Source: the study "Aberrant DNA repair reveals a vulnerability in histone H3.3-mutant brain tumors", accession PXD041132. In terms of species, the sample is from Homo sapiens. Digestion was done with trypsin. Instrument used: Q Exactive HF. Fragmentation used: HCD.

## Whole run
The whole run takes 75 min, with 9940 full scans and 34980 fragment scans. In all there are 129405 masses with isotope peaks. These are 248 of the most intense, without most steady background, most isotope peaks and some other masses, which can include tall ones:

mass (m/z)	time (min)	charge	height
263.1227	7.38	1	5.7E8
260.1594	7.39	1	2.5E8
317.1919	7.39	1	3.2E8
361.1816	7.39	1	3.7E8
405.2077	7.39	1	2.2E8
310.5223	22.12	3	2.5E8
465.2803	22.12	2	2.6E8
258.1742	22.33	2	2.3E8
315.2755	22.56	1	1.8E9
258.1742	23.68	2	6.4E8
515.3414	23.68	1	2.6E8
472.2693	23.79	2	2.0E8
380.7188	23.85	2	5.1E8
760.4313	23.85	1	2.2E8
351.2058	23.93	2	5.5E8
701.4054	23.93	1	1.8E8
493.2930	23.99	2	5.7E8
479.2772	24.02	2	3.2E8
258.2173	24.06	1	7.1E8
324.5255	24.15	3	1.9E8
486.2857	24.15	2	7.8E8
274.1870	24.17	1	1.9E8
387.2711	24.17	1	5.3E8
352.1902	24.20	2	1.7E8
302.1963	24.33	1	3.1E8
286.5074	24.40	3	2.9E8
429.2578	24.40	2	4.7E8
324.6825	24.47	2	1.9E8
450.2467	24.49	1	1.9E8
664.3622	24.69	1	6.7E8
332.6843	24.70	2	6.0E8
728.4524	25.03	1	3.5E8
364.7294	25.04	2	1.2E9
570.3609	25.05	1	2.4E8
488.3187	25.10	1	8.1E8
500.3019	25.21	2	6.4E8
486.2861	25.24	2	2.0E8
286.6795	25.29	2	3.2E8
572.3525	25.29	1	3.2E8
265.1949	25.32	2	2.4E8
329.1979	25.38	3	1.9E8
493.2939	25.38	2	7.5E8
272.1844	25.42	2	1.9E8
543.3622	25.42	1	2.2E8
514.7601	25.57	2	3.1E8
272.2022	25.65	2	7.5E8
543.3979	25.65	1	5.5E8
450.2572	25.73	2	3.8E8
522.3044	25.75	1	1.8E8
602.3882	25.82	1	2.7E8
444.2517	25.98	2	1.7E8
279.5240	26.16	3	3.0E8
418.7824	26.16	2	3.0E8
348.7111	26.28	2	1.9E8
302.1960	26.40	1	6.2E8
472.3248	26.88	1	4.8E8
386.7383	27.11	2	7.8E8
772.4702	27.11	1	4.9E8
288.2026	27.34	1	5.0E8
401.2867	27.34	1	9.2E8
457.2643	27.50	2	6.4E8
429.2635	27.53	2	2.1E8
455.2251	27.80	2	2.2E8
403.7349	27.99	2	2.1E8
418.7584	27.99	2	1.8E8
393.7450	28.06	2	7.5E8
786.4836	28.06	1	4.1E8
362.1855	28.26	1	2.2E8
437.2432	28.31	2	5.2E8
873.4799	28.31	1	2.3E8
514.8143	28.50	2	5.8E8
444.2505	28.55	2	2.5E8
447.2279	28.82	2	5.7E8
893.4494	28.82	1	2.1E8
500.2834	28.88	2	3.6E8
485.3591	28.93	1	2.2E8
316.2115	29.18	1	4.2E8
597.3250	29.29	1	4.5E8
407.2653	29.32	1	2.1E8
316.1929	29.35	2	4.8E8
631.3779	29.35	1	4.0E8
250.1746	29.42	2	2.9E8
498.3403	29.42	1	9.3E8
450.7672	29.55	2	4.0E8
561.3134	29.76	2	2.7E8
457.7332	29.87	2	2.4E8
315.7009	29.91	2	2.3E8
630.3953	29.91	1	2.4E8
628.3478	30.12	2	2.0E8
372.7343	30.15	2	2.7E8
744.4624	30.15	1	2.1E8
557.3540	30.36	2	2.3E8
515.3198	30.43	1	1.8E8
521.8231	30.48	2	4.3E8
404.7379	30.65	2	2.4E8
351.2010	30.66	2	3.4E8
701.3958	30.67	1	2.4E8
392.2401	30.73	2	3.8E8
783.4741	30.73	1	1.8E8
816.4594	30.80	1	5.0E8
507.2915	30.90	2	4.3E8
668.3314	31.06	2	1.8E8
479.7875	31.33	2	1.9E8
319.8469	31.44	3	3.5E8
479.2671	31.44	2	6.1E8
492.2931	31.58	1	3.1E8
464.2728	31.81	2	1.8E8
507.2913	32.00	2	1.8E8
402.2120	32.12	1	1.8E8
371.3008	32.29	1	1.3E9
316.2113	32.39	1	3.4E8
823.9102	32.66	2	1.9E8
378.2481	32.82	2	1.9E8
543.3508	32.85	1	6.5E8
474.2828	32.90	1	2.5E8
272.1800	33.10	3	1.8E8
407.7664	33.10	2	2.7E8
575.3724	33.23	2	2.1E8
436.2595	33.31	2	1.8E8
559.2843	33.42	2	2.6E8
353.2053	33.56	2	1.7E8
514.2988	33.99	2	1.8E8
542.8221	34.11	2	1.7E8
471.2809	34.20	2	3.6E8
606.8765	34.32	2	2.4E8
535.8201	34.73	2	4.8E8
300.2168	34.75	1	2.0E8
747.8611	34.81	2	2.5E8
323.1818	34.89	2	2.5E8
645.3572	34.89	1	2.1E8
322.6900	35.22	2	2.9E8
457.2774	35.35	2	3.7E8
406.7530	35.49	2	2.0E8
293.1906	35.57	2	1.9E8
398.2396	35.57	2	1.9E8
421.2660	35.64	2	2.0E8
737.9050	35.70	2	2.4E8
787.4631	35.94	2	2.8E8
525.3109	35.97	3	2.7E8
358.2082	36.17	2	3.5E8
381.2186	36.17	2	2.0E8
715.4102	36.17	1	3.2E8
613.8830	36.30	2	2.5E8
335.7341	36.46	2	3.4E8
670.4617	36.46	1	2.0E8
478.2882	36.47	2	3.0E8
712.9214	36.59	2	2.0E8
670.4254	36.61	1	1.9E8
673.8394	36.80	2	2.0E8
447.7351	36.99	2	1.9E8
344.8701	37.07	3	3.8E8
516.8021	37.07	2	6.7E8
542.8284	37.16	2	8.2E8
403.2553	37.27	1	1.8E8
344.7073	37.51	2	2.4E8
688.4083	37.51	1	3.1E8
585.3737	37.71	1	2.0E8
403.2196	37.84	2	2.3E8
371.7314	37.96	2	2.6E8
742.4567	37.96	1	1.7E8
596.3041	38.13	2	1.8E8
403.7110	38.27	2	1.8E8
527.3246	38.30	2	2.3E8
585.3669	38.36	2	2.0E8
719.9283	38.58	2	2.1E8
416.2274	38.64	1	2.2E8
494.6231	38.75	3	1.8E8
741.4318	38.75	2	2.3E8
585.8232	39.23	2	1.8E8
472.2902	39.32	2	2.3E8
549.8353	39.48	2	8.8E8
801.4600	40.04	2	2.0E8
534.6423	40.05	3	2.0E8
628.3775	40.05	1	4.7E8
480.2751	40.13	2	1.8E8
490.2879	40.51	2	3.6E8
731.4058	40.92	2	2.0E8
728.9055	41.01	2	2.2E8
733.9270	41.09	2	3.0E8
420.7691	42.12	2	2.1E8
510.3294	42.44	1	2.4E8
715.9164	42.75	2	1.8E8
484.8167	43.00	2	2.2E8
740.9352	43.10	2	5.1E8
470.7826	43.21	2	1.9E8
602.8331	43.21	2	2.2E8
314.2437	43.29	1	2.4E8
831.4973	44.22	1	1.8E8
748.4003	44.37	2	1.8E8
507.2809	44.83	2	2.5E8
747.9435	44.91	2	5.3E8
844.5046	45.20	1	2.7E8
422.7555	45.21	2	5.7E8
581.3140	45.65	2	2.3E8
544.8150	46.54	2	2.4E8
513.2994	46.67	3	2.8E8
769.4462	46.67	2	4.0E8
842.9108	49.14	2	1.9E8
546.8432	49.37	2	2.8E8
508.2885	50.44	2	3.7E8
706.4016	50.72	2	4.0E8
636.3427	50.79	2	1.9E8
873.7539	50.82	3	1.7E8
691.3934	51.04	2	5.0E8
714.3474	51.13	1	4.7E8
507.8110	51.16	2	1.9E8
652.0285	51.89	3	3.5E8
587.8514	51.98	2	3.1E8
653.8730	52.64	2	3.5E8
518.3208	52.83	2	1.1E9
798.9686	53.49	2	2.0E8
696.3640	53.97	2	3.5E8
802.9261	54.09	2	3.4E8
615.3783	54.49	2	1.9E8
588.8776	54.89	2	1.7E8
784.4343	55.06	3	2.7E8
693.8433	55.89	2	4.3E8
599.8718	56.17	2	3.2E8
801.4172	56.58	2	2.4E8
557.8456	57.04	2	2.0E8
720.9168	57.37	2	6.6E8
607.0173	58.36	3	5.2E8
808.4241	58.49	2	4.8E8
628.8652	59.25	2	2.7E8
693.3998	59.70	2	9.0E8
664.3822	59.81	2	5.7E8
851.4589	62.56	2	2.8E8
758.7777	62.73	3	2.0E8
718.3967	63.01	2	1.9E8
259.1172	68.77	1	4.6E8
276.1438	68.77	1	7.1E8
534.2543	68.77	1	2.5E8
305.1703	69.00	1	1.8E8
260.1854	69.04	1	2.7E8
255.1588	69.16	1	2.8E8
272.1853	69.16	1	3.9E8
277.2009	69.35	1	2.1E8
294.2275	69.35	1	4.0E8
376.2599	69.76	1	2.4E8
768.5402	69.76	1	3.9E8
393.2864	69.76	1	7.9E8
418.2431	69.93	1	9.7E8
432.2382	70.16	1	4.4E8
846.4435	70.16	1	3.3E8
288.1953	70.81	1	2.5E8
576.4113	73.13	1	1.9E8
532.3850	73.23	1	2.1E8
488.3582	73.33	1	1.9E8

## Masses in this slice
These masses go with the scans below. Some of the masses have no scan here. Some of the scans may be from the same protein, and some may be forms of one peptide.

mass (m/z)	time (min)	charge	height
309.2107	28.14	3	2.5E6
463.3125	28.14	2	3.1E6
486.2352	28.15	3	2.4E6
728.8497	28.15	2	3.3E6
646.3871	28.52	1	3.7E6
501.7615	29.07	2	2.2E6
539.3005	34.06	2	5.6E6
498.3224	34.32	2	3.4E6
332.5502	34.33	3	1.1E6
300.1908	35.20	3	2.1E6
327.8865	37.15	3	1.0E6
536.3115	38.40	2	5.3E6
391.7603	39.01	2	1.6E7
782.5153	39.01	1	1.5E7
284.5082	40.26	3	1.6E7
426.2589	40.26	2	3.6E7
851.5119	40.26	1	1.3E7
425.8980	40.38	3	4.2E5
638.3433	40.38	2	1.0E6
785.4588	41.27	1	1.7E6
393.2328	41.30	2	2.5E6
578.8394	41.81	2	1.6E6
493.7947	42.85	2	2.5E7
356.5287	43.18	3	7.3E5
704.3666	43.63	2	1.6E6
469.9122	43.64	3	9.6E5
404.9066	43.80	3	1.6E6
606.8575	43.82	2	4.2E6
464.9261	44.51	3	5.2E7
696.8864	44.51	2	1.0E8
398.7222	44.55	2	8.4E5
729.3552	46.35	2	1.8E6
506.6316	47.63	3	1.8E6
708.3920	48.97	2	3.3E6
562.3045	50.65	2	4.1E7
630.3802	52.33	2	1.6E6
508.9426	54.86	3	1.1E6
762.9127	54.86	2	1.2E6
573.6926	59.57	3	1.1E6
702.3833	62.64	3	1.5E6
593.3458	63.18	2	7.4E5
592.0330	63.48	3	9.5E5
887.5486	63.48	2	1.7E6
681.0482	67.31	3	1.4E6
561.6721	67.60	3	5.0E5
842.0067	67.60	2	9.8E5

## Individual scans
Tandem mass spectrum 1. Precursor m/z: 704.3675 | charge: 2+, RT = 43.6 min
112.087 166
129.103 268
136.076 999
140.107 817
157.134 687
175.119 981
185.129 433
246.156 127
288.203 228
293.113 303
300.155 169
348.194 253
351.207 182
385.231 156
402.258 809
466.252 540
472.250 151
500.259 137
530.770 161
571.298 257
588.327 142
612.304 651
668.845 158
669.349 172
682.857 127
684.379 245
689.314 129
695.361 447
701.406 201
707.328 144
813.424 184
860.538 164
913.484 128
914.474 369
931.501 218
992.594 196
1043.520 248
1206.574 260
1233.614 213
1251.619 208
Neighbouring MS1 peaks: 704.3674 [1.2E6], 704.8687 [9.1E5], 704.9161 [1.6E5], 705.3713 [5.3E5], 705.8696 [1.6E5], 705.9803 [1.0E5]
Best hit: ALYETELADARR
Est. probability: 99%
Alternative assignments: none
Source protein: Lamin-B1 (LMNB1, P20700)
Explained peaks: [(112.087, "immonium R-NH3"), (136.076, "immonium Y"), (157.134, "a2"), (175.119, "y1"), (185.129, "b2"), (293.113, "YE internal"), (300.155, "LAD internal"), (348.194, "b3"), (351.207, "y6²⁺"), (385.231, "y3-NH3"), (402.258, "y3"), (466.252, "y8²⁺"), (500.259, "y4-NH3"), (530.770, "y9²⁺"), (571.298, "y5-NH3"), (588.327, "y5"), (612.304, "y10²⁺"), (668.845, "y11²⁺"), (669.349, "y11²⁺ isotope"), (684.379, "y6-NH3"), (689.314, "b6-H2O"), (695.361, "prec-H2O²⁺"), (701.406, "y6"), (707.328, "b6"), (813.424, "y7-NH3"), (913.484, "y8-H2O"), (914.474, "y8-NH3"), (931.501, "y8"), (1043.520, "y9-NH3"), (1206.574, "y10-NH3"), (1233.614, "b11")]

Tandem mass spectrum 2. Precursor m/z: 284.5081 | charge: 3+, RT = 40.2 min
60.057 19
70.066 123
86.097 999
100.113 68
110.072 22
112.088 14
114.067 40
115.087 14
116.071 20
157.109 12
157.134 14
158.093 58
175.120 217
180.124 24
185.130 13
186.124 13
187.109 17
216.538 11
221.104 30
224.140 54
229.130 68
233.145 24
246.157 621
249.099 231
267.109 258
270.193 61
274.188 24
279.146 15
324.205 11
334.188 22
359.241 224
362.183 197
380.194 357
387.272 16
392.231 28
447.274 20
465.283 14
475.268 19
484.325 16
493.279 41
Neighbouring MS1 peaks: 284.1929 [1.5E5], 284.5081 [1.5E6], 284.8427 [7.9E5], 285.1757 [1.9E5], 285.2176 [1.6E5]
Best hit: EHLLLAR
Est. probability: 99%
Alternative assignments: none
Source protein: Elongation factor Tu, mitochondrial (TUFM, P49411)
Explained peaks: [(86.097, "immonium L/I"), (110.072, "immonium H"), (112.088, "immonium R-NH3"), (157.109, "y1-H2O"), (157.134, "LA-CO internal"), (158.093, "y1-NH3"), (175.120, "y1"), (180.124, "y3²⁺"), (185.130, "LA internal"), (229.130, "y2-NH3"), (246.157, "y2"), (249.099, "b2-H2O"), (267.109, "b2"), (359.241, "y3"), (362.183, "b3-H2O"), (380.194, "b3"), (465.283, "a4"), (475.268, "b4-H2O"), (493.279, "b4")]

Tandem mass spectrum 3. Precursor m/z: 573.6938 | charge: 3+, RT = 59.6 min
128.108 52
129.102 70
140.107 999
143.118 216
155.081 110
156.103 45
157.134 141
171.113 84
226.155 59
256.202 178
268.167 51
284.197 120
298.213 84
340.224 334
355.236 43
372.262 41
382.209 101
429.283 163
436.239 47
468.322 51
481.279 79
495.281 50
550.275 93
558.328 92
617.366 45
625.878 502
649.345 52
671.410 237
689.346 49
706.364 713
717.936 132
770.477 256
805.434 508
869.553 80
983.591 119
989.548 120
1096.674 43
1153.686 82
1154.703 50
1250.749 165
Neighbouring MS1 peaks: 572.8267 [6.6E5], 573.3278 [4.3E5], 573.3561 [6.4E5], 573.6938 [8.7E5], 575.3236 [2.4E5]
Best hit: GLLK(prop)PGLNVVLEGPKK selected as M+1
Est. probability: 90%
Alternative assignments: none
Source protein: Probable rRNA-processing protein EBP2 (EBNA1BP2, Q99848)
Explained peaks: [(129.102, "y1-H2O"), (143.118, "a2"), (155.081, "PG internal"), (171.113, "b2"), (226.155, "PK internal"), (256.202, "a3"), (268.167, "PGL internal"), (284.197, "b3"), (298.213, "LK(prop) internal"), (355.236, "y3-NH3"), (372.262, "y3"), (382.209, "PGLN internal"), (429.283, "y4"), (468.322, "b4"), (481.279, "PGLNV internal"), (558.328, "y5"), (617.366, "y12-NH3²⁺"), (625.878, "y12²⁺"), (671.410, "y6"), (717.936, "y13²⁺"), (770.477, "y7"), (869.553, "y8"), (983.591, "y9"), (1096.674, "y10"), (1153.686, "y11"), (1250.749, "y12")]

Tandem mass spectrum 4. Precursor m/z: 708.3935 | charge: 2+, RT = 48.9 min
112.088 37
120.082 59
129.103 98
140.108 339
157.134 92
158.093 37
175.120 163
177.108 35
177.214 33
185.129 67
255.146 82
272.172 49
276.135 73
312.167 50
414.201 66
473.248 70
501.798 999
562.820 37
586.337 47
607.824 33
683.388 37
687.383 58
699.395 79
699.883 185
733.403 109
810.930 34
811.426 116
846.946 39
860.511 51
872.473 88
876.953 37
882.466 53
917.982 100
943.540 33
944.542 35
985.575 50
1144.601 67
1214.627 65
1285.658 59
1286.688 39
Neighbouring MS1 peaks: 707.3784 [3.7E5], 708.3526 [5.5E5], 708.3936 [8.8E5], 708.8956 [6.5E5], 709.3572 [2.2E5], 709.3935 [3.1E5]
Best hit: IANDIRFLGSGPR
Est. probability: 99%
Alternative assignments: none
Source protein: Fumarate hydratase, mitochondrial (FH, P07954)
Explained peaks: [(112.088, "immonium R-NH3"), (120.082, "immonium F"), (157.134, "a2"), (158.093, "y1-NH3"), (175.120, "y1"), (185.129, "b2"), (255.146, "y2-NH3"), (272.172, "y2"), (312.167, "y3-NH3"), (414.201, "b4"), (473.248, "y5"), (501.798, "y9²⁺"), (586.337, "y6"), (607.824, "y11-NH3²⁺"), (683.388, "b6"), (699.395, "prec-H2O²⁺"), (699.883, "prec-NH3²⁺"), (733.403, "y7"), (872.473, "y8-NH3"), (943.540, "b8"), (944.542, "b8 isotope"), (985.575, "y9-NH3"), (1144.601, "b11"), (1214.627, "y11-NH3"), (1285.658, "y12-NH3")]

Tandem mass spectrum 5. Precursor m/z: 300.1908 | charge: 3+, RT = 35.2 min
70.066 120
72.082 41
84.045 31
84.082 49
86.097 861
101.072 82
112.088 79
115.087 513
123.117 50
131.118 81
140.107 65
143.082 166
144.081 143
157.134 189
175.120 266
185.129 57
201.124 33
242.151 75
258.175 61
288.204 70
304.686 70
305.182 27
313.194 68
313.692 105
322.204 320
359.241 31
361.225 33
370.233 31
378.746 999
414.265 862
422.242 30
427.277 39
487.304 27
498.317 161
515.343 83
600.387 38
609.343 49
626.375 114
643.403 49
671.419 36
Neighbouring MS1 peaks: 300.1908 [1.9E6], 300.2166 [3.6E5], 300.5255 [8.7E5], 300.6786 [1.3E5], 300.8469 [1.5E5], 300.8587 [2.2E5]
Best hit: AALQALRR
Est. probability: 99%
Alternative assignments: none
Source protein: Charged multivesicular body protein 4a (CHMP4A, Q9BY43)
Explained peaks: [(84.045, "immonium Q-NH3"), (86.097, "immonium L/I"), (101.072, "immonium Q"), (112.088, "immonium R-NH3"), (115.087, "a2"), (143.082, "b2"), (157.134, "AL-CO internal"), (175.120, "y1"), (185.129, "AL internal"), (242.151, "LQ internal"), (258.175, "y4²⁺"), (313.692, "y5-NH3²⁺"), (322.204, "y5²⁺"), (370.233, "y6-NH3²⁺"), (378.746, "y6²⁺"), (414.265, "y7²⁺"), (427.277, "y3-NH3"), (498.317, "y4-NH3"), (515.343, "y4"), (626.375, "y5-NH3"), (643.403, "y5")]

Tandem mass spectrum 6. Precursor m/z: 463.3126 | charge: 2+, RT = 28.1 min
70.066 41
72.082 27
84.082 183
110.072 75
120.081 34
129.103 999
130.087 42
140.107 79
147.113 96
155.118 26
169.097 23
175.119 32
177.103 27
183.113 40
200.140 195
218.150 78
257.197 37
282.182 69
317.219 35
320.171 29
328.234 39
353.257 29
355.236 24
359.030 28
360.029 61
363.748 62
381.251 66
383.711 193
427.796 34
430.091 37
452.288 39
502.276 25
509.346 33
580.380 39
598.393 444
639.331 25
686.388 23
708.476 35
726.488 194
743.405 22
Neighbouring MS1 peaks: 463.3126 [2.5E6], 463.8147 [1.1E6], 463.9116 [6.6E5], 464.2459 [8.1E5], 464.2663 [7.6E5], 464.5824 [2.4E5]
Best hit: AKKPALVAK
Est. probability: 99%
Alternative assignments: none
Source protein: Elongation factor 1-delta (EEF1D, P29692) (or a close relative)
Explained peaks: [(70.066, "immonium P"), (72.082, "immonium V"), (84.082, "immonium K-NH3"), (129.103, "y1-H2O"), (130.087, "y1-NH3"), (147.113, "y1"), (169.097, "PA internal"), (183.113, "b2-NH3"), (200.140, "b2"), (218.150, "y2"), (257.197, "KK internal"), (282.182, "PAL internal"), (317.219, "y3"), (328.234, "b3"), (355.236, "y7-NH3²⁺"), (363.748, "y7²⁺"), (381.251, "PALV internal"), (427.796, "y8²⁺"), (452.288, "PALVA internal"), (598.393, "y6"), (708.476, "b7"), (726.488, "y7")]

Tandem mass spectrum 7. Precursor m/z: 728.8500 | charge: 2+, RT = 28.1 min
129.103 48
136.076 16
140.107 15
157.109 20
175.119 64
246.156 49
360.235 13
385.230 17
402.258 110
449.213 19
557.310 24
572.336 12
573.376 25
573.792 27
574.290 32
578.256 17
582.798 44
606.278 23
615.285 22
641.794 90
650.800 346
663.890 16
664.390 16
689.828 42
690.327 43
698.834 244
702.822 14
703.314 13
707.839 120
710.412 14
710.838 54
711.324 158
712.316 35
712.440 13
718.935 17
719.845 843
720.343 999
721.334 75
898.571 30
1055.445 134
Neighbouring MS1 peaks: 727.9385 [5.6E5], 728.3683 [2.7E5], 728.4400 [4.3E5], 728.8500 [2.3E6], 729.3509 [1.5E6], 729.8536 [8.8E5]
Best hit: YEREQYADRAR
Est. probability: 99%
Alternative assignments: none
Source protein: RNA-binding protein 4 (RBM4, Q9BWF3)
Explained peaks: [(136.076, "immonium Y"), (157.109, "y1-H2O"), (175.119, "y1"), (246.156, "y2"), (385.230, "y3-NH3"), (402.258, "y3"), (449.213, "b3"), (573.792, "y9-H2O²⁺"), (574.290, "y9-NH3²⁺"), (578.256, "b4"), (582.798, "y9²⁺"), (606.278, "b9²⁺"), (641.794, "b10²⁺"), (719.845, "prec-H2O²⁺"), (720.343, "prec-NH3²⁺"), (1055.445, "b8")]

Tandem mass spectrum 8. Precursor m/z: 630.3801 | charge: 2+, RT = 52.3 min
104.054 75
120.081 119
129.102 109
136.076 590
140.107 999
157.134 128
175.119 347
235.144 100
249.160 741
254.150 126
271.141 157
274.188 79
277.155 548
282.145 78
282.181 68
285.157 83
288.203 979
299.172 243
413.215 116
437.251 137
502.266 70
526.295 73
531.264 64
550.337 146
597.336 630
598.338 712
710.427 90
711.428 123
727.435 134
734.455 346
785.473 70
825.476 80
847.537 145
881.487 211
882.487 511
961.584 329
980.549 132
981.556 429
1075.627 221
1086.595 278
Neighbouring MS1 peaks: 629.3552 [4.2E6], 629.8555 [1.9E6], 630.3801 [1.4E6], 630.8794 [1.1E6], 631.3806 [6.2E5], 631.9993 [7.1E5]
Best hit: K(prop)NNIK(prop)LYVR
Est. probability: 85%
Alternative assignments: (prop)-KNNIK(prop)LYVR - 5%
The doubt is over which residue is modified.
Source protein: Heat shock protein HSP 90-beta (HSP90AB1, P08238) (or a close relative)
Explained peaks under the best match: [(136.076, "immonium Y"), (157.134, "a1"), (175.119, "y1"), (274.188, "y2"), (282.145, "b2-NH3"), (299.172, "b2"), (413.215, "b3"), (437.251, "y3"), (526.295, "b4"), (550.337, "y4"), (710.427, "b5"), (734.455, "y5"), (847.537, "y6"), (961.584, "y7"), (1075.627, "y8")]

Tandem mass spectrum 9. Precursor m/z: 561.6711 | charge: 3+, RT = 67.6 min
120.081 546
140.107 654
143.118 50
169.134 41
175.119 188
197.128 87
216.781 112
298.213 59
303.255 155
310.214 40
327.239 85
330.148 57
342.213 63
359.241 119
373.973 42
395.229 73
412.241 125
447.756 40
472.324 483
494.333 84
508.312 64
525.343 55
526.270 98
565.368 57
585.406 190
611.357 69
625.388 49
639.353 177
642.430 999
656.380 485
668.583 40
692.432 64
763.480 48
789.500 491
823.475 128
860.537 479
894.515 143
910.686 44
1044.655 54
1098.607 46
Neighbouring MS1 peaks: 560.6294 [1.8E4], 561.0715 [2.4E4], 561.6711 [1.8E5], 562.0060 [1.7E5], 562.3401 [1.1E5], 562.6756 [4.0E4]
Best hit: MPTPVIK(prop)AFGILK(prop)R
Est. probability: 90%
Alternative assignments: none
Source protein: Fumarate hydratase, mitochondrial (FH, P07954)
Explained peaks: [(120.081, "immonium F"), (169.134, "PV-CO internal"), (175.119, "y1"), (197.128, "PV internal"), (298.213, "IK(prop) internal"), (310.214, "PVI internal"), (330.148, "b3"), (342.213, "y2-NH3"), (359.241, "y2"), (395.229, "PTPV internal"), (412.241, "b7²⁺"), (447.756, "b8²⁺"), (472.324, "y3"), (494.333, "PVIK(prop) internal"), (508.312, "PTPVI internal"), (526.270, "b5"), (565.368, "PVIK(prop)A internal"), (585.406, "y4"), (611.357, "a6"), (639.353, "b6"), (642.430, "y5"), (692.432, "PTPVIK(prop) internal"), (789.500, "y6"), (823.475, "b7"), (860.537, "y7"), (894.515, "b8"), (1044.655, "y8"), (1098.607, "b10")]

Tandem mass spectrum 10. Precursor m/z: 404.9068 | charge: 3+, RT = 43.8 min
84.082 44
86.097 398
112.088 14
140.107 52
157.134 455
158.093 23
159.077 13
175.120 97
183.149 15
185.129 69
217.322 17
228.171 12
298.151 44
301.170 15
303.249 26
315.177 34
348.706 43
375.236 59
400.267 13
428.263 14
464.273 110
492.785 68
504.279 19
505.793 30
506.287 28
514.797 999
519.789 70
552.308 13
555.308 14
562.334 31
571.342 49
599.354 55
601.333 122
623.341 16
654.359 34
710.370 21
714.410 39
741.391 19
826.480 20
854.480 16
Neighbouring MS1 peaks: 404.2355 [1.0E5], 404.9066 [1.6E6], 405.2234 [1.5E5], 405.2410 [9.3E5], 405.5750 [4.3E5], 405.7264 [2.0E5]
Best hit: AITGRIPESLR
Est. probability: 99%
Alternative assignments: none
Source protein: C-terminal-binding protein 2 (CTBP2, P56545)
Explained peaks: [(86.097, "immonium L/I"), (112.088, "immonium R-NH3"), (157.134, "a2"), (158.093, "y1-NH3"), (159.077, "TG internal"), (175.120, "y1"), (185.129, "b2"), (301.170, "y5²⁺"), (315.177, "TGR internal"), (348.706, "y6-H2O²⁺"), (375.236, "y3"), (428.263, "ITGR internal"), (464.273, "y8²⁺"), (504.279, "y4"), (505.793, "y9-H2O²⁺"), (506.287, "y9-NH3²⁺"), (514.797, "y9²⁺"), (562.334, "y10-H2O²⁺"), (571.342, "y10²⁺"), (601.333, "y5"), (714.410, "y6")]

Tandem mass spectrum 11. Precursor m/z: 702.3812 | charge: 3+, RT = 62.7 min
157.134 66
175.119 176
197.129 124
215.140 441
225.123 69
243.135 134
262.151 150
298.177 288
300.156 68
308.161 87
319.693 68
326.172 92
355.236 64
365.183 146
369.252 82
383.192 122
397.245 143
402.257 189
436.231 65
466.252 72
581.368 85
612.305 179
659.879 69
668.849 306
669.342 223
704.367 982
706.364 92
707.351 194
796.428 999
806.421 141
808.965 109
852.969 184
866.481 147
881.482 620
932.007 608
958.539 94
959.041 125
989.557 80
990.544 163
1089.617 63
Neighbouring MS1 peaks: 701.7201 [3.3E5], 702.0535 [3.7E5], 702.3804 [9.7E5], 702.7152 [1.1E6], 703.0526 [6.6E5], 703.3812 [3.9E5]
Relative to scan 1, this peptide measures about 697.40 Da heavier. Shared peaks include scan 1's y1, y3, y8²⁺, y10²⁺ and y11²⁺.
Best hit: ELTGLK(prop)ALYETELADARR
Est. probability: 90%
Alternative assignments: none
Source protein: Lamin-B1 (LMNB1, P20700)
Explained peaks: [(175.119, "y1"), (215.140, "a2"), (225.123, "b2-H2O"), (243.135, "b2"), (300.156, "LAD internal"), (326.172, "b3-H2O"), (355.236, "GLK(prop) internal"), (369.252, "LK(prop)A internal"), (383.192, "b4-H2O"), (402.257, "y3"), (466.252, "y8²⁺"), (612.305, "y10²⁺"), (668.849, "y11²⁺"), (704.367, "y12²⁺"), (796.428, "y13²⁺"), (852.969, "y14²⁺"), (881.482, "y15²⁺"), (932.007, "y16²⁺")]

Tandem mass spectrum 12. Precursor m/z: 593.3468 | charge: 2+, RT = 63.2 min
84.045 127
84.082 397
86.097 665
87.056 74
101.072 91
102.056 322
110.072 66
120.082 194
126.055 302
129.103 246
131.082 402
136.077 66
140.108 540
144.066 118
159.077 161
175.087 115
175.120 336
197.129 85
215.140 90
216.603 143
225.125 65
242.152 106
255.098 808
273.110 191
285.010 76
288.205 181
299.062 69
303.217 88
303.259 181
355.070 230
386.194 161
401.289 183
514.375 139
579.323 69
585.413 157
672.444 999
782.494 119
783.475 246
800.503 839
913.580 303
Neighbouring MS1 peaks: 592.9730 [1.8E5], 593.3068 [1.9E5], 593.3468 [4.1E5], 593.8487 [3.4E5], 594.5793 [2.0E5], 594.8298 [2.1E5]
Best hit: (ac)-TELQSALLLR
Est. probability: 99%
Alternative assignments: none
Source protein: Ubiquitin-conjugating enzyme E2 G1 (UBE2G1, P62253)
Explained peaks: [(84.045, "immonium E-H2O"), (86.097, "immonium L/I"), (101.072, "immonium Q"), (102.056, "immonium E"), (131.082, "SA-CO internal"), (144.066, "b1"), (159.077, "SA internal"), (175.120, "y1"), (242.152, "LQ internal"), (255.098, "b2-H2O"), (273.110, "b2"), (288.205, "y2"), (386.194, "b3"), (401.289, "y3"), (514.375, "y4"), (585.413, "y5"), (672.444, "y6"), (782.494, "y7-H2O"), (783.475, "y7-NH3"), (800.503, "y7"), (913.580, "y8")]

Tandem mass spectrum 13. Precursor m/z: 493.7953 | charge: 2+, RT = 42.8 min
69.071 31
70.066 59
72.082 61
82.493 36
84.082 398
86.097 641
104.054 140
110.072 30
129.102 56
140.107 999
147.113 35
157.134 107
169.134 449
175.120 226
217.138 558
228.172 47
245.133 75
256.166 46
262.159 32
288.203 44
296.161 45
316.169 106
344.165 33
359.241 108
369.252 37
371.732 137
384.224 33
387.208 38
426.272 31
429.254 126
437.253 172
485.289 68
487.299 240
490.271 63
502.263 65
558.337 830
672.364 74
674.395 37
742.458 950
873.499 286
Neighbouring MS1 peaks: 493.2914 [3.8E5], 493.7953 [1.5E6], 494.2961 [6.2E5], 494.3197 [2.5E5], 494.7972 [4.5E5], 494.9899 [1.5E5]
Best hit: IMK(prop)AQALR
Est. probability: 90%
Alternative assignments: none
Source protein: Heat shock protein HSP 90-beta (HSP90AB1, P08238) (or a close relative)
Explained peaks: [(86.097, "immonium L/I"), (104.054, "immonium M"), (175.120, "y1"), (217.138, "a2"), (228.172, "K(prop)A-CO internal"), (245.133, "b2"), (256.166, "K(prop)A internal"), (288.203, "y2"), (316.169, "MK(prop) internal"), (359.241, "y3"), (371.732, "y6²⁺"), (384.224, "K(prop)AQ internal"), (387.208, "MK(prop)A internal"), (429.254, "b3"), (437.253, "y7²⁺"), (487.299, "y4"), (558.337, "y5"), (742.458, "y6"), (873.499, "y7")]

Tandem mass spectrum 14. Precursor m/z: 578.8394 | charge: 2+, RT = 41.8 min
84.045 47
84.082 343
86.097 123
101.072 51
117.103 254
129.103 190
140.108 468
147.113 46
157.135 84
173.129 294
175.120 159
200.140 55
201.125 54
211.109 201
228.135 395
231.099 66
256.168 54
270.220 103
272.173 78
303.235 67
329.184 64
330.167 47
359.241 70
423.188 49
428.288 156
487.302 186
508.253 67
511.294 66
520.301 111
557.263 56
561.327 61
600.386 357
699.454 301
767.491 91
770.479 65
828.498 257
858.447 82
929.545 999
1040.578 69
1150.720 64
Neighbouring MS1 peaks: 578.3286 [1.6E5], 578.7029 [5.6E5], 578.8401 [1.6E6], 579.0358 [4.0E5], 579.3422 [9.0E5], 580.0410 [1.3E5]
Best hit: VQTEVLQK(prop)R
Est. probability: 90%
Alternative assignments: none
Source protein: Probable rRNA-processing protein EBP2 (EBNA1BP2, Q99848)
Explained peaks: [(84.045, "immonium E-H2O"), (86.097, "immonium L/I"), (101.072, "immonium Q"), (175.120, "y1"), (200.140, "a2"), (211.109, "b2-NH3"), (228.135, "b2"), (231.099, "TE internal"), (329.184, "b3"), (330.167, "TEV internal"), (359.241, "y2"), (487.302, "y3"), (520.301, "y8-H2O²⁺"), (600.386, "y4"), (699.454, "y5"), (828.498, "y6"), (929.545, "y7"), (1040.578, "y8-NH3")]

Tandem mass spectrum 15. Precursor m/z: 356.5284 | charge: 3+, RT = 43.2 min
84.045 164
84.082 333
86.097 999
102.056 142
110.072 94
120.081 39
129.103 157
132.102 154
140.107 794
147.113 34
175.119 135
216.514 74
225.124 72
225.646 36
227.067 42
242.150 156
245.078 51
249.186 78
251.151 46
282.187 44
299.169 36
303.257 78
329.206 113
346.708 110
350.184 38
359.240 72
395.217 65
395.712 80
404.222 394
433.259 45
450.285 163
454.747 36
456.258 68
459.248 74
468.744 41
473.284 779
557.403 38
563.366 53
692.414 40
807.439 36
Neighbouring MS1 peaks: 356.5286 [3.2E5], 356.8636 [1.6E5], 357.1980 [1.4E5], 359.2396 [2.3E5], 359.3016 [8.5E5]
Best hit: KK(prop)HLEDEL
Est. probability: 70%
Alternative assignments: K(prop)KHLEDEL - 15%
The doubt is over which residue is modified.
Source protein: Thioredoxin domain-containing protein 12 (TXNDC12, O95881)
Explained peaks under the best match: [(84.045, "immonium E-H2O"), (84.082, "immonium K-NH3"), (86.097, "immonium L/I"), (102.056, "immonium E"), (110.072, "immonium H"), (132.102, "y1"), (225.646, "b3²⁺"), (282.187, "b4²⁺"), (346.708, "b5²⁺"), (395.217, "b6-H2O²⁺"), (395.712, "b6-NH3²⁺"), (404.222, "b6²⁺"), (433.259, "b3-NH3"), (450.285, "b3"), (468.744, "b7²⁺"), (563.366, "b4"), (692.414, "b5"), (807.439, "b6")]

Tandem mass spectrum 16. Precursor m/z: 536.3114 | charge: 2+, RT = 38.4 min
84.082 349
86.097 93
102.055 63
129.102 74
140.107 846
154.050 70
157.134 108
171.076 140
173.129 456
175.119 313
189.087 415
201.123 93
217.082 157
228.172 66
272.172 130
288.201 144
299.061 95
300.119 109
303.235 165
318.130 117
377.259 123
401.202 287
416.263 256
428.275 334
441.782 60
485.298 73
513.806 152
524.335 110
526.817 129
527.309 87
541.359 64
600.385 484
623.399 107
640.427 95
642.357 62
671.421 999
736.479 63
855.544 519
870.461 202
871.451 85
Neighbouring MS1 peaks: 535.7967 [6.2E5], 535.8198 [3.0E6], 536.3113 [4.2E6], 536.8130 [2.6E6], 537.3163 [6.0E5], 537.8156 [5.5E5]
Best hit: SEK(prop)AK(prop)QLR
Est. probability: 90%
Alternative assignments: none
Source protein: Probable rRNA-processing protein EBP2 (EBNA1BP2, Q99848)
Explained peaks: [(86.097, "immonium L/I"), (102.055, "immonium E"), (175.119, "y1"), (189.087, "a2"), (217.082, "b2"), (288.201, "y2"), (401.202, "b3"), (416.263, "y3"), (428.275, "y6²⁺"), (527.309, "prec-H2O²⁺"), (600.385, "y4"), (671.421, "y5"), (855.544, "y6")]

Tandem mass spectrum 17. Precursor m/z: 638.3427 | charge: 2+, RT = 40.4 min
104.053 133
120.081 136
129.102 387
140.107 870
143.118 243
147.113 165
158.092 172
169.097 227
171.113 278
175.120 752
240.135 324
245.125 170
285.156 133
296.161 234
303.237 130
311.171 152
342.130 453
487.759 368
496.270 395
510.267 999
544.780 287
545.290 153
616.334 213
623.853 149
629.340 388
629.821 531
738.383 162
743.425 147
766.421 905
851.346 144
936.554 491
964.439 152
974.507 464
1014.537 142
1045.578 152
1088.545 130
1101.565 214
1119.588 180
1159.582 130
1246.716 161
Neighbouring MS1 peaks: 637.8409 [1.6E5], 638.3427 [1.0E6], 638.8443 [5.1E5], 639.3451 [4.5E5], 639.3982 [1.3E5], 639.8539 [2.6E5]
Best hit: VANPRLDTFSR
Est. probability: 99%
Alternative assignments: none
Source protein: DNA-directed RNA polymerases I and III subunit RPAC1 (POLR1C, O15160)
Explained peaks: [(120.081, "immonium F"), (143.118, "a2"), (158.092, "y1-NH3"), (171.113, "b2"), (175.120, "y1"), (245.125, "y2-NH3"), (285.156, "b3"), (487.759, "y8-NH3²⁺"), (496.270, "y8²⁺"), (510.267, "y4"), (544.780, "y9-NH3²⁺"), (629.340, "prec-H2O²⁺"), (738.383, "y6"), (766.421, "b7"), (974.507, "y8-NH3"), (1014.537, "b9"), (1088.545, "y9-NH3"), (1101.565, "b10"), (1159.582, "y10-NH3")]

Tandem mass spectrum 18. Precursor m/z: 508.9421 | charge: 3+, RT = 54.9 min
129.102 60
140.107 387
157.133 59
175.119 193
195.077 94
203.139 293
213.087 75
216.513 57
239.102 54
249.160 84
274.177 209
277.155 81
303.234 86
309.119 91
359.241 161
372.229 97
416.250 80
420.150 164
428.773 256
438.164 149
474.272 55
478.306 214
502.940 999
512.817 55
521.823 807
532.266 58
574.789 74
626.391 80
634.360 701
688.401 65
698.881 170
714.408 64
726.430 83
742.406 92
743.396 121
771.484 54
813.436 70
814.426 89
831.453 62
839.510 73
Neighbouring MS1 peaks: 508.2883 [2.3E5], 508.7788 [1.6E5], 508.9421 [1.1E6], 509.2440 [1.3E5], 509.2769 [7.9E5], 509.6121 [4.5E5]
Best hit: (pyro)-QENGASVILRDIAR
Est. probability: 99%
Alternative assignments: none
Source protein: Elongation factor 1-delta (EEF1D, P29692)
Explained peaks: [(175.119, "y1"), (213.087, "a2"), (359.241, "y3"), (372.229, "y6²⁺"), (428.773, "y7²⁺"), (474.272, "y4"), (478.306, "y8²⁺"), (502.940, "prec-H2O³⁺"), (512.817, "y9-H2O²⁺"), (521.823, "y9²⁺"), (574.789, "b11-H2O²⁺"), (634.360, "y12-NH3²⁺"), (698.881, "y13-NH3²⁺"), (726.430, "y6-NH3"), (839.510, "y7-NH3")]

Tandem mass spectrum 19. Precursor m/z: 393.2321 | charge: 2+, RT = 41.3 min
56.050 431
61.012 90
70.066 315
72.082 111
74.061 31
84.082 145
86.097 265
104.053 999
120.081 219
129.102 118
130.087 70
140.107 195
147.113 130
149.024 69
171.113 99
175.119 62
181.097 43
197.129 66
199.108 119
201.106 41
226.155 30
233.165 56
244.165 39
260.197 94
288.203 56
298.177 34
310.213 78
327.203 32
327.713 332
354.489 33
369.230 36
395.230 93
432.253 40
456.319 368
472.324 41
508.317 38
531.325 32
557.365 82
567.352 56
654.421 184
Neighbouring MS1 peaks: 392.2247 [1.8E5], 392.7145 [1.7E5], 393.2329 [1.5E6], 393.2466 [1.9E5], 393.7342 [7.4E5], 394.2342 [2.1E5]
Best hit: MPTPVIK
Est. probability: 99%
Alternative assignments: none
Source protein: Fumarate hydratase, mitochondrial (FH, P07954)
Explained peaks: [(70.066, "immonium P"), (72.082, "immonium V"), (74.061, "immonium T"), (84.082, "immonium K-NH3"), (86.097, "immonium L/I"), (104.053, "immonium M"), (129.102, "y1-H2O"), (130.087, "y1-NH3"), (147.113, "y1"), (171.113, "PT-CO internal"), (181.097, "PT-H2O internal"), (197.129, "PV internal"), (199.108, "PT internal"), (201.106, "a2"), (260.197, "y2"), (298.177, "TPV internal"), (310.213, "PVI internal"), (327.713, "y6²⁺"), (395.230, "PTPV internal"), (456.319, "y4"), (508.317, "PTPVI internal"), (557.365, "y5"), (654.421, "y6")]

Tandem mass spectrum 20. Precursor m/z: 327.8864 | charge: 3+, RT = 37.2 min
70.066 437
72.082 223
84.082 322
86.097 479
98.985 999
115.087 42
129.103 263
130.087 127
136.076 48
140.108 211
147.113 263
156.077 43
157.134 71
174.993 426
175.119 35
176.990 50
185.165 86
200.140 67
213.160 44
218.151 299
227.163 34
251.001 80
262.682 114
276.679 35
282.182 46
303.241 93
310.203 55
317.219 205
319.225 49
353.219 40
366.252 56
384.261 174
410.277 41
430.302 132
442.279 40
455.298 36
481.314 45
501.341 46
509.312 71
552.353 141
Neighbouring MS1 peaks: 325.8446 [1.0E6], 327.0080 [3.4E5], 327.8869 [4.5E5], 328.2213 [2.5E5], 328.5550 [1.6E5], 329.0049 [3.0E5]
Relative to scan 6, this peptide measures about 56.03 Da heavier. The peaks in common include that scan's b2, y1, y2 and y3. Shifted by that mass: that scan's b3 to 384.261.
Best hit: AKK(prop)PALVAK
Est. probability: 80%
Alternative assignments: AK(prop)KPALVAK - 10%
The doubt is over which residue is modified.
Source protein: Elongation factor 1-delta (EEF1D, P29692) (or a close relative)
Explained peaks under the best match: [(70.066, "immonium P"), (72.082, "immonium V"), (84.082, "immonium K-NH3"), (86.097, "immonium L/I"), (129.103, "y1-H2O"), (130.087, "y1-NH3"), (147.113, "y1"), (185.165, "LV-CO internal"), (200.140, "b2"), (213.160, "LV internal"), (218.151, "y2"), (276.679, "b5²⁺"), (282.182, "K(prop)P internal"), (317.219, "y3"), (353.219, "K(prop)PA internal"), (366.252, "b3-H2O"), (384.261, "b3"), (410.277, "KK(prop)P internal"), (430.302, "y4"), (481.314, "b4"), (501.341, "y5"), (552.353, "b5")]

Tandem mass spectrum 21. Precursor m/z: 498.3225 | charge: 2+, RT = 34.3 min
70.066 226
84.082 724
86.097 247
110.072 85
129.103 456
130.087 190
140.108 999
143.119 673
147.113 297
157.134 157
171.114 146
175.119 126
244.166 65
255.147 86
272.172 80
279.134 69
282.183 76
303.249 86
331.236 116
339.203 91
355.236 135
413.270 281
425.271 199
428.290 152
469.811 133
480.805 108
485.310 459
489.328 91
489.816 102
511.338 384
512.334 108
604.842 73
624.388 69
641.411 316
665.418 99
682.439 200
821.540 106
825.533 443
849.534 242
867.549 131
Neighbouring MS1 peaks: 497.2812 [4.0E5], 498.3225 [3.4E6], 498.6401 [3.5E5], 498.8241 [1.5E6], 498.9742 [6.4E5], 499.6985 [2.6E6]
Best hit: GLK(prop)RPGK(prop)K
Est. probability: 90%
Alternative assignments: none
Source protein: Probable rRNA-processing protein EBP2 (EBNA1BP2, Q99848)
Explained peaks: [(70.066, "immonium P"), (84.082, "immonium K-NH3"), (86.097, "immonium L/I"), (129.103, "y1-H2O"), (130.087, "y1-NH3"), (143.119, "a2"), (147.113, "y1"), (171.114, "b2"), (331.236, "y2"), (339.203, "PGK(prop) internal"), (355.236, "b3"), (413.270, "y6²⁺"), (425.271, "b7²⁺"), (469.811, "y7²⁺"), (485.310, "y4"), (511.338, "b4"), (624.388, "y5-NH3"), (641.411, "y5"), (665.418, "b6"), (821.540, "a7"), (825.533, "y6"), (849.534, "b7")]

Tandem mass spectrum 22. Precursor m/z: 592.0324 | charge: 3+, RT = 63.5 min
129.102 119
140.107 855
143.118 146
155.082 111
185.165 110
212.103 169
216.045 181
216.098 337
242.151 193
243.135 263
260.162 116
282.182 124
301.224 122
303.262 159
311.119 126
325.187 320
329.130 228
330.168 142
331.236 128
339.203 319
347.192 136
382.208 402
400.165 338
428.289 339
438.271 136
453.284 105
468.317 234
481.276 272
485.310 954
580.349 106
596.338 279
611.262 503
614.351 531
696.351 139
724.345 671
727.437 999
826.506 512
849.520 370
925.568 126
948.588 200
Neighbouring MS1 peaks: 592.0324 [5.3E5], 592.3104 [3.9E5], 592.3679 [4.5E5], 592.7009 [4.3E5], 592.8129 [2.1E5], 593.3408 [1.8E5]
Best hit: GLLK(prop)PGLNVVLEGPK(prop)K
Est. probability: 85%
Alternative assignments: none
Source protein: Probable rRNA-processing protein EBP2 (EBNA1BP2, Q99848)
Explained peaks: [(129.102, "y1-H2O"), (143.118, "a2"), (155.082, "PG internal"), (243.135, "LE internal"), (282.182, "K(prop)P internal"), (331.236, "y2"), (339.203, "K(prop)PG internal"), (382.208, "PGLN internal"), (428.289, "y3"), (468.317, "b4"), (481.276, "PGLNV internal"), (485.310, "y4"), (580.349, "PGLNVV internal"), (596.338, "y5-H2O"), (614.351, "y5"), (727.437, "y6"), (826.506, "y7"), (849.520, "b8"), (925.568, "y8"), (948.588, "b9")]

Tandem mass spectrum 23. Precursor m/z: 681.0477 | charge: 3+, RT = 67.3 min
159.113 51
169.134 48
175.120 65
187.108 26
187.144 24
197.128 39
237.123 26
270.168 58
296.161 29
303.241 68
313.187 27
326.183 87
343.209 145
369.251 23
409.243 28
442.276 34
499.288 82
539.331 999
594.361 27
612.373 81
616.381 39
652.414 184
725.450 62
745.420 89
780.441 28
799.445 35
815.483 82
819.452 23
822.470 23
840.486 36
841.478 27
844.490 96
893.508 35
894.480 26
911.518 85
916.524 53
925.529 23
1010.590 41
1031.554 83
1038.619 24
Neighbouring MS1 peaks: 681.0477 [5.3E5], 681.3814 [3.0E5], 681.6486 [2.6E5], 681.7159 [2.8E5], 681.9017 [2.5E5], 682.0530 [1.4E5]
Best hit: SVQK(prop)LLDAVDTYIPVPAR
Est. probability: 90%
Alternative assignments: none
Source protein: Elongation factor Tu, mitochondrial (TUFM, P49411)
Explained peaks: [(159.113, "a2"), (169.134, "PV-CO internal"), (175.120, "y1"), (187.108, "b2"), (197.128, "PV internal"), (270.168, "y5²⁺"), (313.187, "QK(prop) internal"), (326.183, "y3-NH3"), (343.209, "y3"), (442.276, "y4"), (499.288, "b4"), (539.331, "y5"), (594.361, "b5-H2O"), (612.373, "b5"), (652.414, "y6"), (725.450, "b6"), (815.483, "y7"), (822.470, "b7-H2O"), (840.486, "b7"), (893.508, "b8-H2O"), (911.518, "b8"), (916.524, "y8"), (1010.590, "b9"), (1031.554, "y9")]

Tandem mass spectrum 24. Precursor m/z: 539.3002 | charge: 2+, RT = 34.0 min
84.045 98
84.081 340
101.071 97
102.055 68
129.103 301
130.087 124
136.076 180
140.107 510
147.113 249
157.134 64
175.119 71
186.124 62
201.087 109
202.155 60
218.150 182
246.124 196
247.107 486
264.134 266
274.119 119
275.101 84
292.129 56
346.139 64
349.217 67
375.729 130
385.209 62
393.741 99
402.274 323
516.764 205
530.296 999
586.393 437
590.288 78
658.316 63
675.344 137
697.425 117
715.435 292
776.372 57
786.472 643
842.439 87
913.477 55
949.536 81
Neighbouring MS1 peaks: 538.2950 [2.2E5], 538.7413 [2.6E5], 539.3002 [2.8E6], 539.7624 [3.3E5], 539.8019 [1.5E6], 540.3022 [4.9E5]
Best hit: QYAEK(prop)K(prop)AK
Est. probability: 90%
Alternative assignments: none
Source protein: Elongation factor 1-delta (EEF1D, P29692)
Explained peaks: [(84.045, "immonium E-H2O"), (84.081, "immonium K-NH3"), (101.071, "a1"), (102.055, "immonium E"), (129.103, "y1-H2O"), (130.087, "y1-NH3"), (136.076, "immonium Y"), (147.113, "y1"), (201.087, "AE internal"), (218.150, "y2"), (264.134, "a2"), (274.119, "b2-H2O"), (275.101, "b2-NH3"), (292.129, "b2"), (346.139, "b3-NH3"), (349.217, "y5-H2O²⁺"), (385.209, "AEK(prop) internal"), (393.741, "y6²⁺"), (402.274, "y3"), (530.296, "prec-H2O²⁺"), (586.393, "y4"), (658.316, "b5-H2O"), (697.425, "y5-H2O"), (715.435, "y5"), (786.472, "y6"), (842.439, "b6-H2O"), (913.477, "b7-H2O"), (949.536, "y7")]

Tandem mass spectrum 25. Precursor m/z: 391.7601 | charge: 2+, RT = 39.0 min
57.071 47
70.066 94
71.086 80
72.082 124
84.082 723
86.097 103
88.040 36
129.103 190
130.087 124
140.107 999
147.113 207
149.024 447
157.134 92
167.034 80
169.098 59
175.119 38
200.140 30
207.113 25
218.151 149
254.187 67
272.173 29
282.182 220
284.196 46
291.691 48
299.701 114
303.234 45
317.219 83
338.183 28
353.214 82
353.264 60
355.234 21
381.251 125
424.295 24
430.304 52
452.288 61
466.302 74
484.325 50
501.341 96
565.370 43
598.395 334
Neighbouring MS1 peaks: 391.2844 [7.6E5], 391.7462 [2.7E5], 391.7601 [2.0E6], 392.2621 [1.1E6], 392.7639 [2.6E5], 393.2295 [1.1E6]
Against scan 6, the neutral mass is about 143.10 Da lighter. Shared peaks include that scan's y1, y2, y3 and y6. Moved by the same mass: scan 6's b7 to 565.370 (b5 here).
Best hit: K(prop)PALVAK
Est. probability: 85%
Alternative assignments: none
Source protein: Elongation factor 1-delta (EEF1D, P29692) (or a close relative)
Explained peaks: [(70.066, "immonium P"), (72.082, "immonium V"), (84.082, "immonium K-NH3"), (86.097, "immonium L/I"), (129.103, "y1-H2O"), (130.087, "y1-NH3"), (147.113, "y1"), (157.134, "a1"), (200.140, "y2-H2O"), (218.151, "y2"), (254.187, "a2"), (282.182, "b2"), (284.196, "ALV internal"), (299.701, "y6²⁺"), (317.219, "y3"), (355.234, "ALVA internal"), (381.251, "PALV internal"), (430.304, "y4"), (452.288, "PALVA internal"), (466.302, "b4"), (501.341, "y5"), (565.370, "b5"), (598.395, "y6")]

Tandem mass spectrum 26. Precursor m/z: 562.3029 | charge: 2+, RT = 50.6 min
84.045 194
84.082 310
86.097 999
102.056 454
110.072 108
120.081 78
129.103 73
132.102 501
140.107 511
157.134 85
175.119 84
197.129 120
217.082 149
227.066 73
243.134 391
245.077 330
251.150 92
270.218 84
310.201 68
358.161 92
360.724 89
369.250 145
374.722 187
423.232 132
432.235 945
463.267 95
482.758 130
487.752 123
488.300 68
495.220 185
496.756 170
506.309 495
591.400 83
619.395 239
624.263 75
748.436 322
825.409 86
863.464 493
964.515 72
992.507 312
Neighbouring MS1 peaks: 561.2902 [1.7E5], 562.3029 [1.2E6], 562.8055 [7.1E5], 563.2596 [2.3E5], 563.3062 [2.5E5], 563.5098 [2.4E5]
Best hit: K(prop)K(prop)HLEDEL
Est. probability: 75%
Alternative assignments: (prop)-KK(prop)HLEDEL - 15%
The doubt is over which residue is modified.
Source protein: Thioredoxin domain-containing protein 12 (TXNDC12, O95881)
Explained peaks under the best match: [(84.045, "immonium E-H2O"), (86.097, "immonium L/I"), (102.056, "immonium E"), (110.072, "immonium H"), (132.102, "y1"), (157.134, "a1"), (217.082, "ED-CO internal"), (227.066, "ED-H2O internal"), (243.134, "y2-H2O"), (245.077, "ED internal"), (251.150, "HL internal"), (310.201, "b4²⁺"), (358.161, "y3-H2O"), (369.250, "b2"), (374.722, "b5²⁺"), (423.232, "b6-H2O²⁺"), (432.235, "b6²⁺"), (487.752, "b7-H2O²⁺"), (488.300, "b3-H2O"), (495.220, "HLED internal"), (496.756, "b7²⁺"), (506.309, "b3"), (591.400, "a4"), (619.395, "b4"), (748.436, "b5"), (863.464, "b6"), (964.515, "a7"), (992.507, "b7")]

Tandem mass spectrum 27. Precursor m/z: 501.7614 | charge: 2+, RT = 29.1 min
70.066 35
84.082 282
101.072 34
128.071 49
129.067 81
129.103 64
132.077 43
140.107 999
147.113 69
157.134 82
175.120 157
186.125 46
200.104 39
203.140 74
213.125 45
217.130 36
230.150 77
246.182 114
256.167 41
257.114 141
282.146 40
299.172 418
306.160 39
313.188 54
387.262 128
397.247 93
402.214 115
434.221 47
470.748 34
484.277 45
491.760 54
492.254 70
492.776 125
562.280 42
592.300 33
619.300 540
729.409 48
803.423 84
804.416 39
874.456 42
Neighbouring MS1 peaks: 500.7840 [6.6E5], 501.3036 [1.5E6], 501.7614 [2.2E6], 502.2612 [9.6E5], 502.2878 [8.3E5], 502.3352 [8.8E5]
Best hit: AGAK(prop)GQQMR
Est. probability: 90%
Alternative assignments: none
Source protein: Probable rRNA-processing protein EBP2 (EBNA1BP2, Q99848)
Explained peaks: [(101.072, "a2"), (129.067, "b2"), (175.120, "y1"), (200.104, "b3"), (306.160, "y2"), (313.188, "GAK(prop) internal"), (402.214, "y6²⁺"), (434.221, "y3"), (562.280, "y4"), (619.300, "y5"), (803.423, "y6"), (874.456, "y7")]

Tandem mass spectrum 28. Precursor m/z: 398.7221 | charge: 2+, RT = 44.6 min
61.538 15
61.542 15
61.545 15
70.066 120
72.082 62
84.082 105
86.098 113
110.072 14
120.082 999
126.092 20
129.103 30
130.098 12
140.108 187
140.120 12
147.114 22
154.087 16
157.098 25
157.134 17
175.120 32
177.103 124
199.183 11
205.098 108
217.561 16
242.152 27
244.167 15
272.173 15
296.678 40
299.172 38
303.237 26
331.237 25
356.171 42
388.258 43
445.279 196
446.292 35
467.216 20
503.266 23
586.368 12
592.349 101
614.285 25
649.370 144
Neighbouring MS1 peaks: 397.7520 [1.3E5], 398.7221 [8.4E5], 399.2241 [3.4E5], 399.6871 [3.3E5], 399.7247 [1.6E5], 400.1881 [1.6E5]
Best hit: FGFGGK(prop)K
Est. probability: 90%
Alternative assignments: none
Source protein: Probable rRNA-processing protein EBP2 (EBNA1BP2, Q99848)
Explained peaks: [(84.082, "immonium K-NH3"), (120.082, "immonium F"), (129.103, "y1-H2O"), (147.114, "y1"), (177.103, "a2"), (205.098, "b2"), (242.152, "GK(prop) internal"), (296.678, "y5²⁺"), (299.172, "GGK(prop) internal"), (331.237, "y2"), (388.258, "y3"), (445.279, "y4"), (592.349, "y5"), (649.370, "y6")]

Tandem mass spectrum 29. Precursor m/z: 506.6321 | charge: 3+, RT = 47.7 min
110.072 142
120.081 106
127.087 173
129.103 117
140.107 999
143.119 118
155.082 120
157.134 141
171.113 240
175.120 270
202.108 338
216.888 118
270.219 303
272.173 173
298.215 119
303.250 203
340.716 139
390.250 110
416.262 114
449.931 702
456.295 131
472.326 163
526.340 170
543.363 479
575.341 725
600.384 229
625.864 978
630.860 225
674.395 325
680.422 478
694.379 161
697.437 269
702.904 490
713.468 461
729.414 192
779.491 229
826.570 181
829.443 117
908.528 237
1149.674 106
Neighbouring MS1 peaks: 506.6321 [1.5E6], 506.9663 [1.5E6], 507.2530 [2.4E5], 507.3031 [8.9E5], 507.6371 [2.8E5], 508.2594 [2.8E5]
Best hit: LGPTGK(prop)EVHALK(prop)R
Est. probability: 85%
Alternative assignments: none
Source protein: Ankyrin repeat domain-containing protein 54 (ANKRD54, Q6NXT1)
Explained peaks: [(110.072, "immonium H"), (127.087, "GP-CO internal"), (143.119, "a2"), (155.082, "GP internal"), (171.113, "b2"), (175.120, "y1"), (270.219, "LK(prop)-CO internal"), (298.215, "LK(prop) internal"), (340.716, "y5²⁺"), (390.250, "y6²⁺"), (449.931, "y11³⁺"), (472.326, "y3"), (526.340, "y4-NH3"), (543.363, "y4"), (575.341, "y9²⁺"), (625.864, "y10²⁺"), (674.395, "y11²⁺"), (680.422, "y5"), (702.904, "y12²⁺"), (779.491, "y6"), (908.528, "y7"), (1149.674, "y9")]

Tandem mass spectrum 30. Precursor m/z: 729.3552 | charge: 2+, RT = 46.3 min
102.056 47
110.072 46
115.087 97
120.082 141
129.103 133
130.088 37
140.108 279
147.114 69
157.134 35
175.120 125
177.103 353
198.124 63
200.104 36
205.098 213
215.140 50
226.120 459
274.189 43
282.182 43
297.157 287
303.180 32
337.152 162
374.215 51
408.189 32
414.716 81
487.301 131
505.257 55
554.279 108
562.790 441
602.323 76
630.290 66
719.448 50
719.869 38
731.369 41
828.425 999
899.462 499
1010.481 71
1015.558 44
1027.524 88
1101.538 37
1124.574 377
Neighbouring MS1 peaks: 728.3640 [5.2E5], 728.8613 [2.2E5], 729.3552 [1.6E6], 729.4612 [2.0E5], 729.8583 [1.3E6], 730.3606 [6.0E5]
Best hit: GFEPQAPEDLAQR
Est. probability: 99%
Alternative assignments: none
Source protein: DNA-directed RNA polymerase II subunit GRINL1A (POLR2M, P0CAP2)
Explained peaks: [(102.056, "immonium E"), (120.082, "immonium F"), (175.120, "y1"), (177.103, "a2"), (198.124, "PQ-CO internal"), (200.104, "QA internal"), (205.098, "b2"), (226.120, "PQ internal"), (297.157, "PQA internal"), (303.180, "y2"), (374.215, "y3"), (414.716, "y7²⁺"), (487.301, "y4"), (505.257, "y9-H2O²⁺"), (554.279, "y10-NH3²⁺"), (562.790, "y10²⁺"), (602.323, "y5"), (630.290, "b6"), (731.369, "y6"), (828.425, "y7"), (899.462, "y8"), (1027.524, "y9"), (1124.574, "y10")]

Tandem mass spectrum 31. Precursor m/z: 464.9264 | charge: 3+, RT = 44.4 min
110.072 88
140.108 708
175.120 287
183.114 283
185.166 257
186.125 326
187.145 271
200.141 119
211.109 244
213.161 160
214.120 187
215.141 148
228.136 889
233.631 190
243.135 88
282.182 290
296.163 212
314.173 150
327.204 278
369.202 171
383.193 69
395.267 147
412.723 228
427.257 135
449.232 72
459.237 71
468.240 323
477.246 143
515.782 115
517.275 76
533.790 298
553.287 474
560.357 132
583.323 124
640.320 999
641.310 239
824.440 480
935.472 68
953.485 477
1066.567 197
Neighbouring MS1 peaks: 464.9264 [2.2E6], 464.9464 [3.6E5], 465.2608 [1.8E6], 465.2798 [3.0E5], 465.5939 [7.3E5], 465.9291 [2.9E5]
Best hit: LNVLEK(prop)SSPGHR
Est. probability: 90%
Alternative assignments: none
Source protein: Elongation factor 1-delta (EEF1D, P29692)
Explained peaks: [(110.072, "immonium H"), (175.120, "y1"), (185.166, "VL-CO internal"), (186.125, "NV-CO internal"), (200.141, "a2"), (211.109, "b2-NH3"), (213.161, "VL internal"), (214.120, "NV internal"), (215.141, "LE-CO internal"), (228.136, "b2"), (233.631, "y4²⁺"), (243.135, "LE internal"), (296.163, "EK(prop)-H2O internal"), (314.173, "EK(prop) internal"), (327.204, "b3"), (369.202, "y3"), (412.723, "y7²⁺"), (427.257, "LEK(prop) internal"), (449.232, "y4-NH3"), (468.240, "y8-H2O²⁺"), (477.246, "y8²⁺"), (533.790, "y9²⁺"), (553.287, "y5"), (583.323, "y10²⁺"), (640.320, "y6"), (824.440, "y7"), (935.472, "y8-H2O"), (953.485, "y8"), (1066.567, "y9")]

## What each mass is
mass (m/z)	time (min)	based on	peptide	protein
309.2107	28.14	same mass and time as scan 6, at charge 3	AKKPALVAK	EEF1D (or a close relative)
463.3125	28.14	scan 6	AKKPALVAK	EEF1D (or a close relative)
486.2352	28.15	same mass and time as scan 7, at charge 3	YEREQYADRAR	RBM4
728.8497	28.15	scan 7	YEREQYADRAR	RBM4
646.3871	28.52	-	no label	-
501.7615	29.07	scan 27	AGAK(prop)GQQMR	EBNA1BP2
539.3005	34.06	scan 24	QYAEK(prop)K(prop)AK	EEF1D
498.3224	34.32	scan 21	GLK(prop)RPGK(prop)K	EBNA1BP2
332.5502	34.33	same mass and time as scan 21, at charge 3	GLK(prop)RPGK(prop)K	EBNA1BP2
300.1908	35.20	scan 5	AALQALRR	CHMP4A
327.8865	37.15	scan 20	AKK(prop)PALVAK (site uncertain)	EEF1D (or a close relative)
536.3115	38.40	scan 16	SEK(prop)AK(prop)QLR	EBNA1BP2
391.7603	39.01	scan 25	K(prop)PALVAK	EEF1D (or a close relative)
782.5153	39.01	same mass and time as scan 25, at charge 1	K(prop)PALVAK	EEF1D (or a close relative)
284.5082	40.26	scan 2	EHLLLAR	TUFM
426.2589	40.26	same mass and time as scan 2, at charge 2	EHLLLAR	TUFM
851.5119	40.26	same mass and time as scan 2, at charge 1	EHLLLAR	TUFM
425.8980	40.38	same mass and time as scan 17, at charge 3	VANPRLDTFSR	POLR1C
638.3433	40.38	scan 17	VANPRLDTFSR	POLR1C
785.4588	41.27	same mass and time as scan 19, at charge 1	MPTPVIK	FH
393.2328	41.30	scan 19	MPTPVIK	FH
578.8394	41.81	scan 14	VQTEVLQK(prop)R	EBNA1BP2
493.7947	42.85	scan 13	IMK(prop)AQALR	HSP90AB1 (or a close relative)
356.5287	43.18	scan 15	KK(prop)HLEDEL (site uncertain)	TXNDC12
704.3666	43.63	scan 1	ALYETELADARR	LMNB1
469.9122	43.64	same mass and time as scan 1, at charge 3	ALYETELADARR	LMNB1
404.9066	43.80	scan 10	AITGRIPESLR	CTBP2
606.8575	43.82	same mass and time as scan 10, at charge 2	AITGRIPESLR	CTBP2
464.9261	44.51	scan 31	LNVLEK(prop)SSPGHR	EEF1D
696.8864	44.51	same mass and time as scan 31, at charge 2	LNVLEK(prop)SSPGHR	EEF1D
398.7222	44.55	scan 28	FGFGGK(prop)K	EBNA1BP2
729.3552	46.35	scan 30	GFEPQAPEDLAQR	POLR2M
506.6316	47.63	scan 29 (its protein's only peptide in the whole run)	LGPTGK(prop)EVHALK(prop)R	ANKRD54 (rests on one peptide)
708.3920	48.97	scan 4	IANDIRFLGSGPR	FH
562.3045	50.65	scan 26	K(prop)K(prop)HLEDEL (site uncertain)	TXNDC12
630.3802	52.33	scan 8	K(prop)NNIK(prop)LYVR (site uncertain)	HSP90AB1 (or a close relative)
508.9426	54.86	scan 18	(pyro)-QENGASVILRDIAR	EEF1D
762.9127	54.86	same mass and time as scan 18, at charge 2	(pyro)-QENGASVILRDIAR	EEF1D
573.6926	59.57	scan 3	GLLK(prop)PGLNVVLEGPKK selected as M+1	EBNA1BP2
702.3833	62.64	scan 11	ELTGLK(prop)ALYETELADARR	LMNB1
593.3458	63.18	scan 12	(ac)-TELQSALLLR	UBE2G1
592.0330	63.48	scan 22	GLLK(prop)PGLNVVLEGPK(prop)K	EBNA1BP2
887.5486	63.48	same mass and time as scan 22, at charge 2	GLLK(prop)PGLNVVLEGPK(prop)K	EBNA1BP2
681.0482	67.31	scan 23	SVQK(prop)LLDAVDTYIPVPAR	TUFM
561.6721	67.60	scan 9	MPTPVIK(prop)AFGILK(prop)R	FH
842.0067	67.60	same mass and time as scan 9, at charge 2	MPTPVIK(prop)AFGILK(prop)R	FH

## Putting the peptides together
- Scans 1 and 11: 2 peptides of Lamin-B1 (LMNB1, P20700). These scans cover residues 74-91 of its 586 residues.
- Scans 2 and 23: 2 peptides of Elongation factor Tu, mitochondrial (TUFM, P49411). These scans cover residues 166-172 and 238-255 of its 455 residues.
- Scans 3, 14, 16, 21, 22, 27 and 28: 6 peptides of Probable rRNA-processing protein EBP2 (EBNA1BP2, Q99848). These scans cover residues 30-45, 164-171, 180-188, 226-234, 248-254 and 280-287 of its 306 residues.
- Scans 4, 9 and 19: 3 peptides of Fumarate hydratase, mitochondrial (FH, P07954). These scans cover residues 88-101 and 338-350 of its 510 residues.
- Scans 6, 18, 20, 24, 25 and 31: 5 peptides of Elongation factor 1-delta (EEF1D, P29692). These scans cover residues 39-52, 112-123 and 181-195 of its 281 residues. 2 of the peptides could also come from a close relative.
- Scans 8 and 13: 2 peptides of Heat shock protein HSP 90-beta (HSP90AB1, P08238). These scans cover residues 350-358 and 605-612 of its 724 residues. Each could also come from a close relative.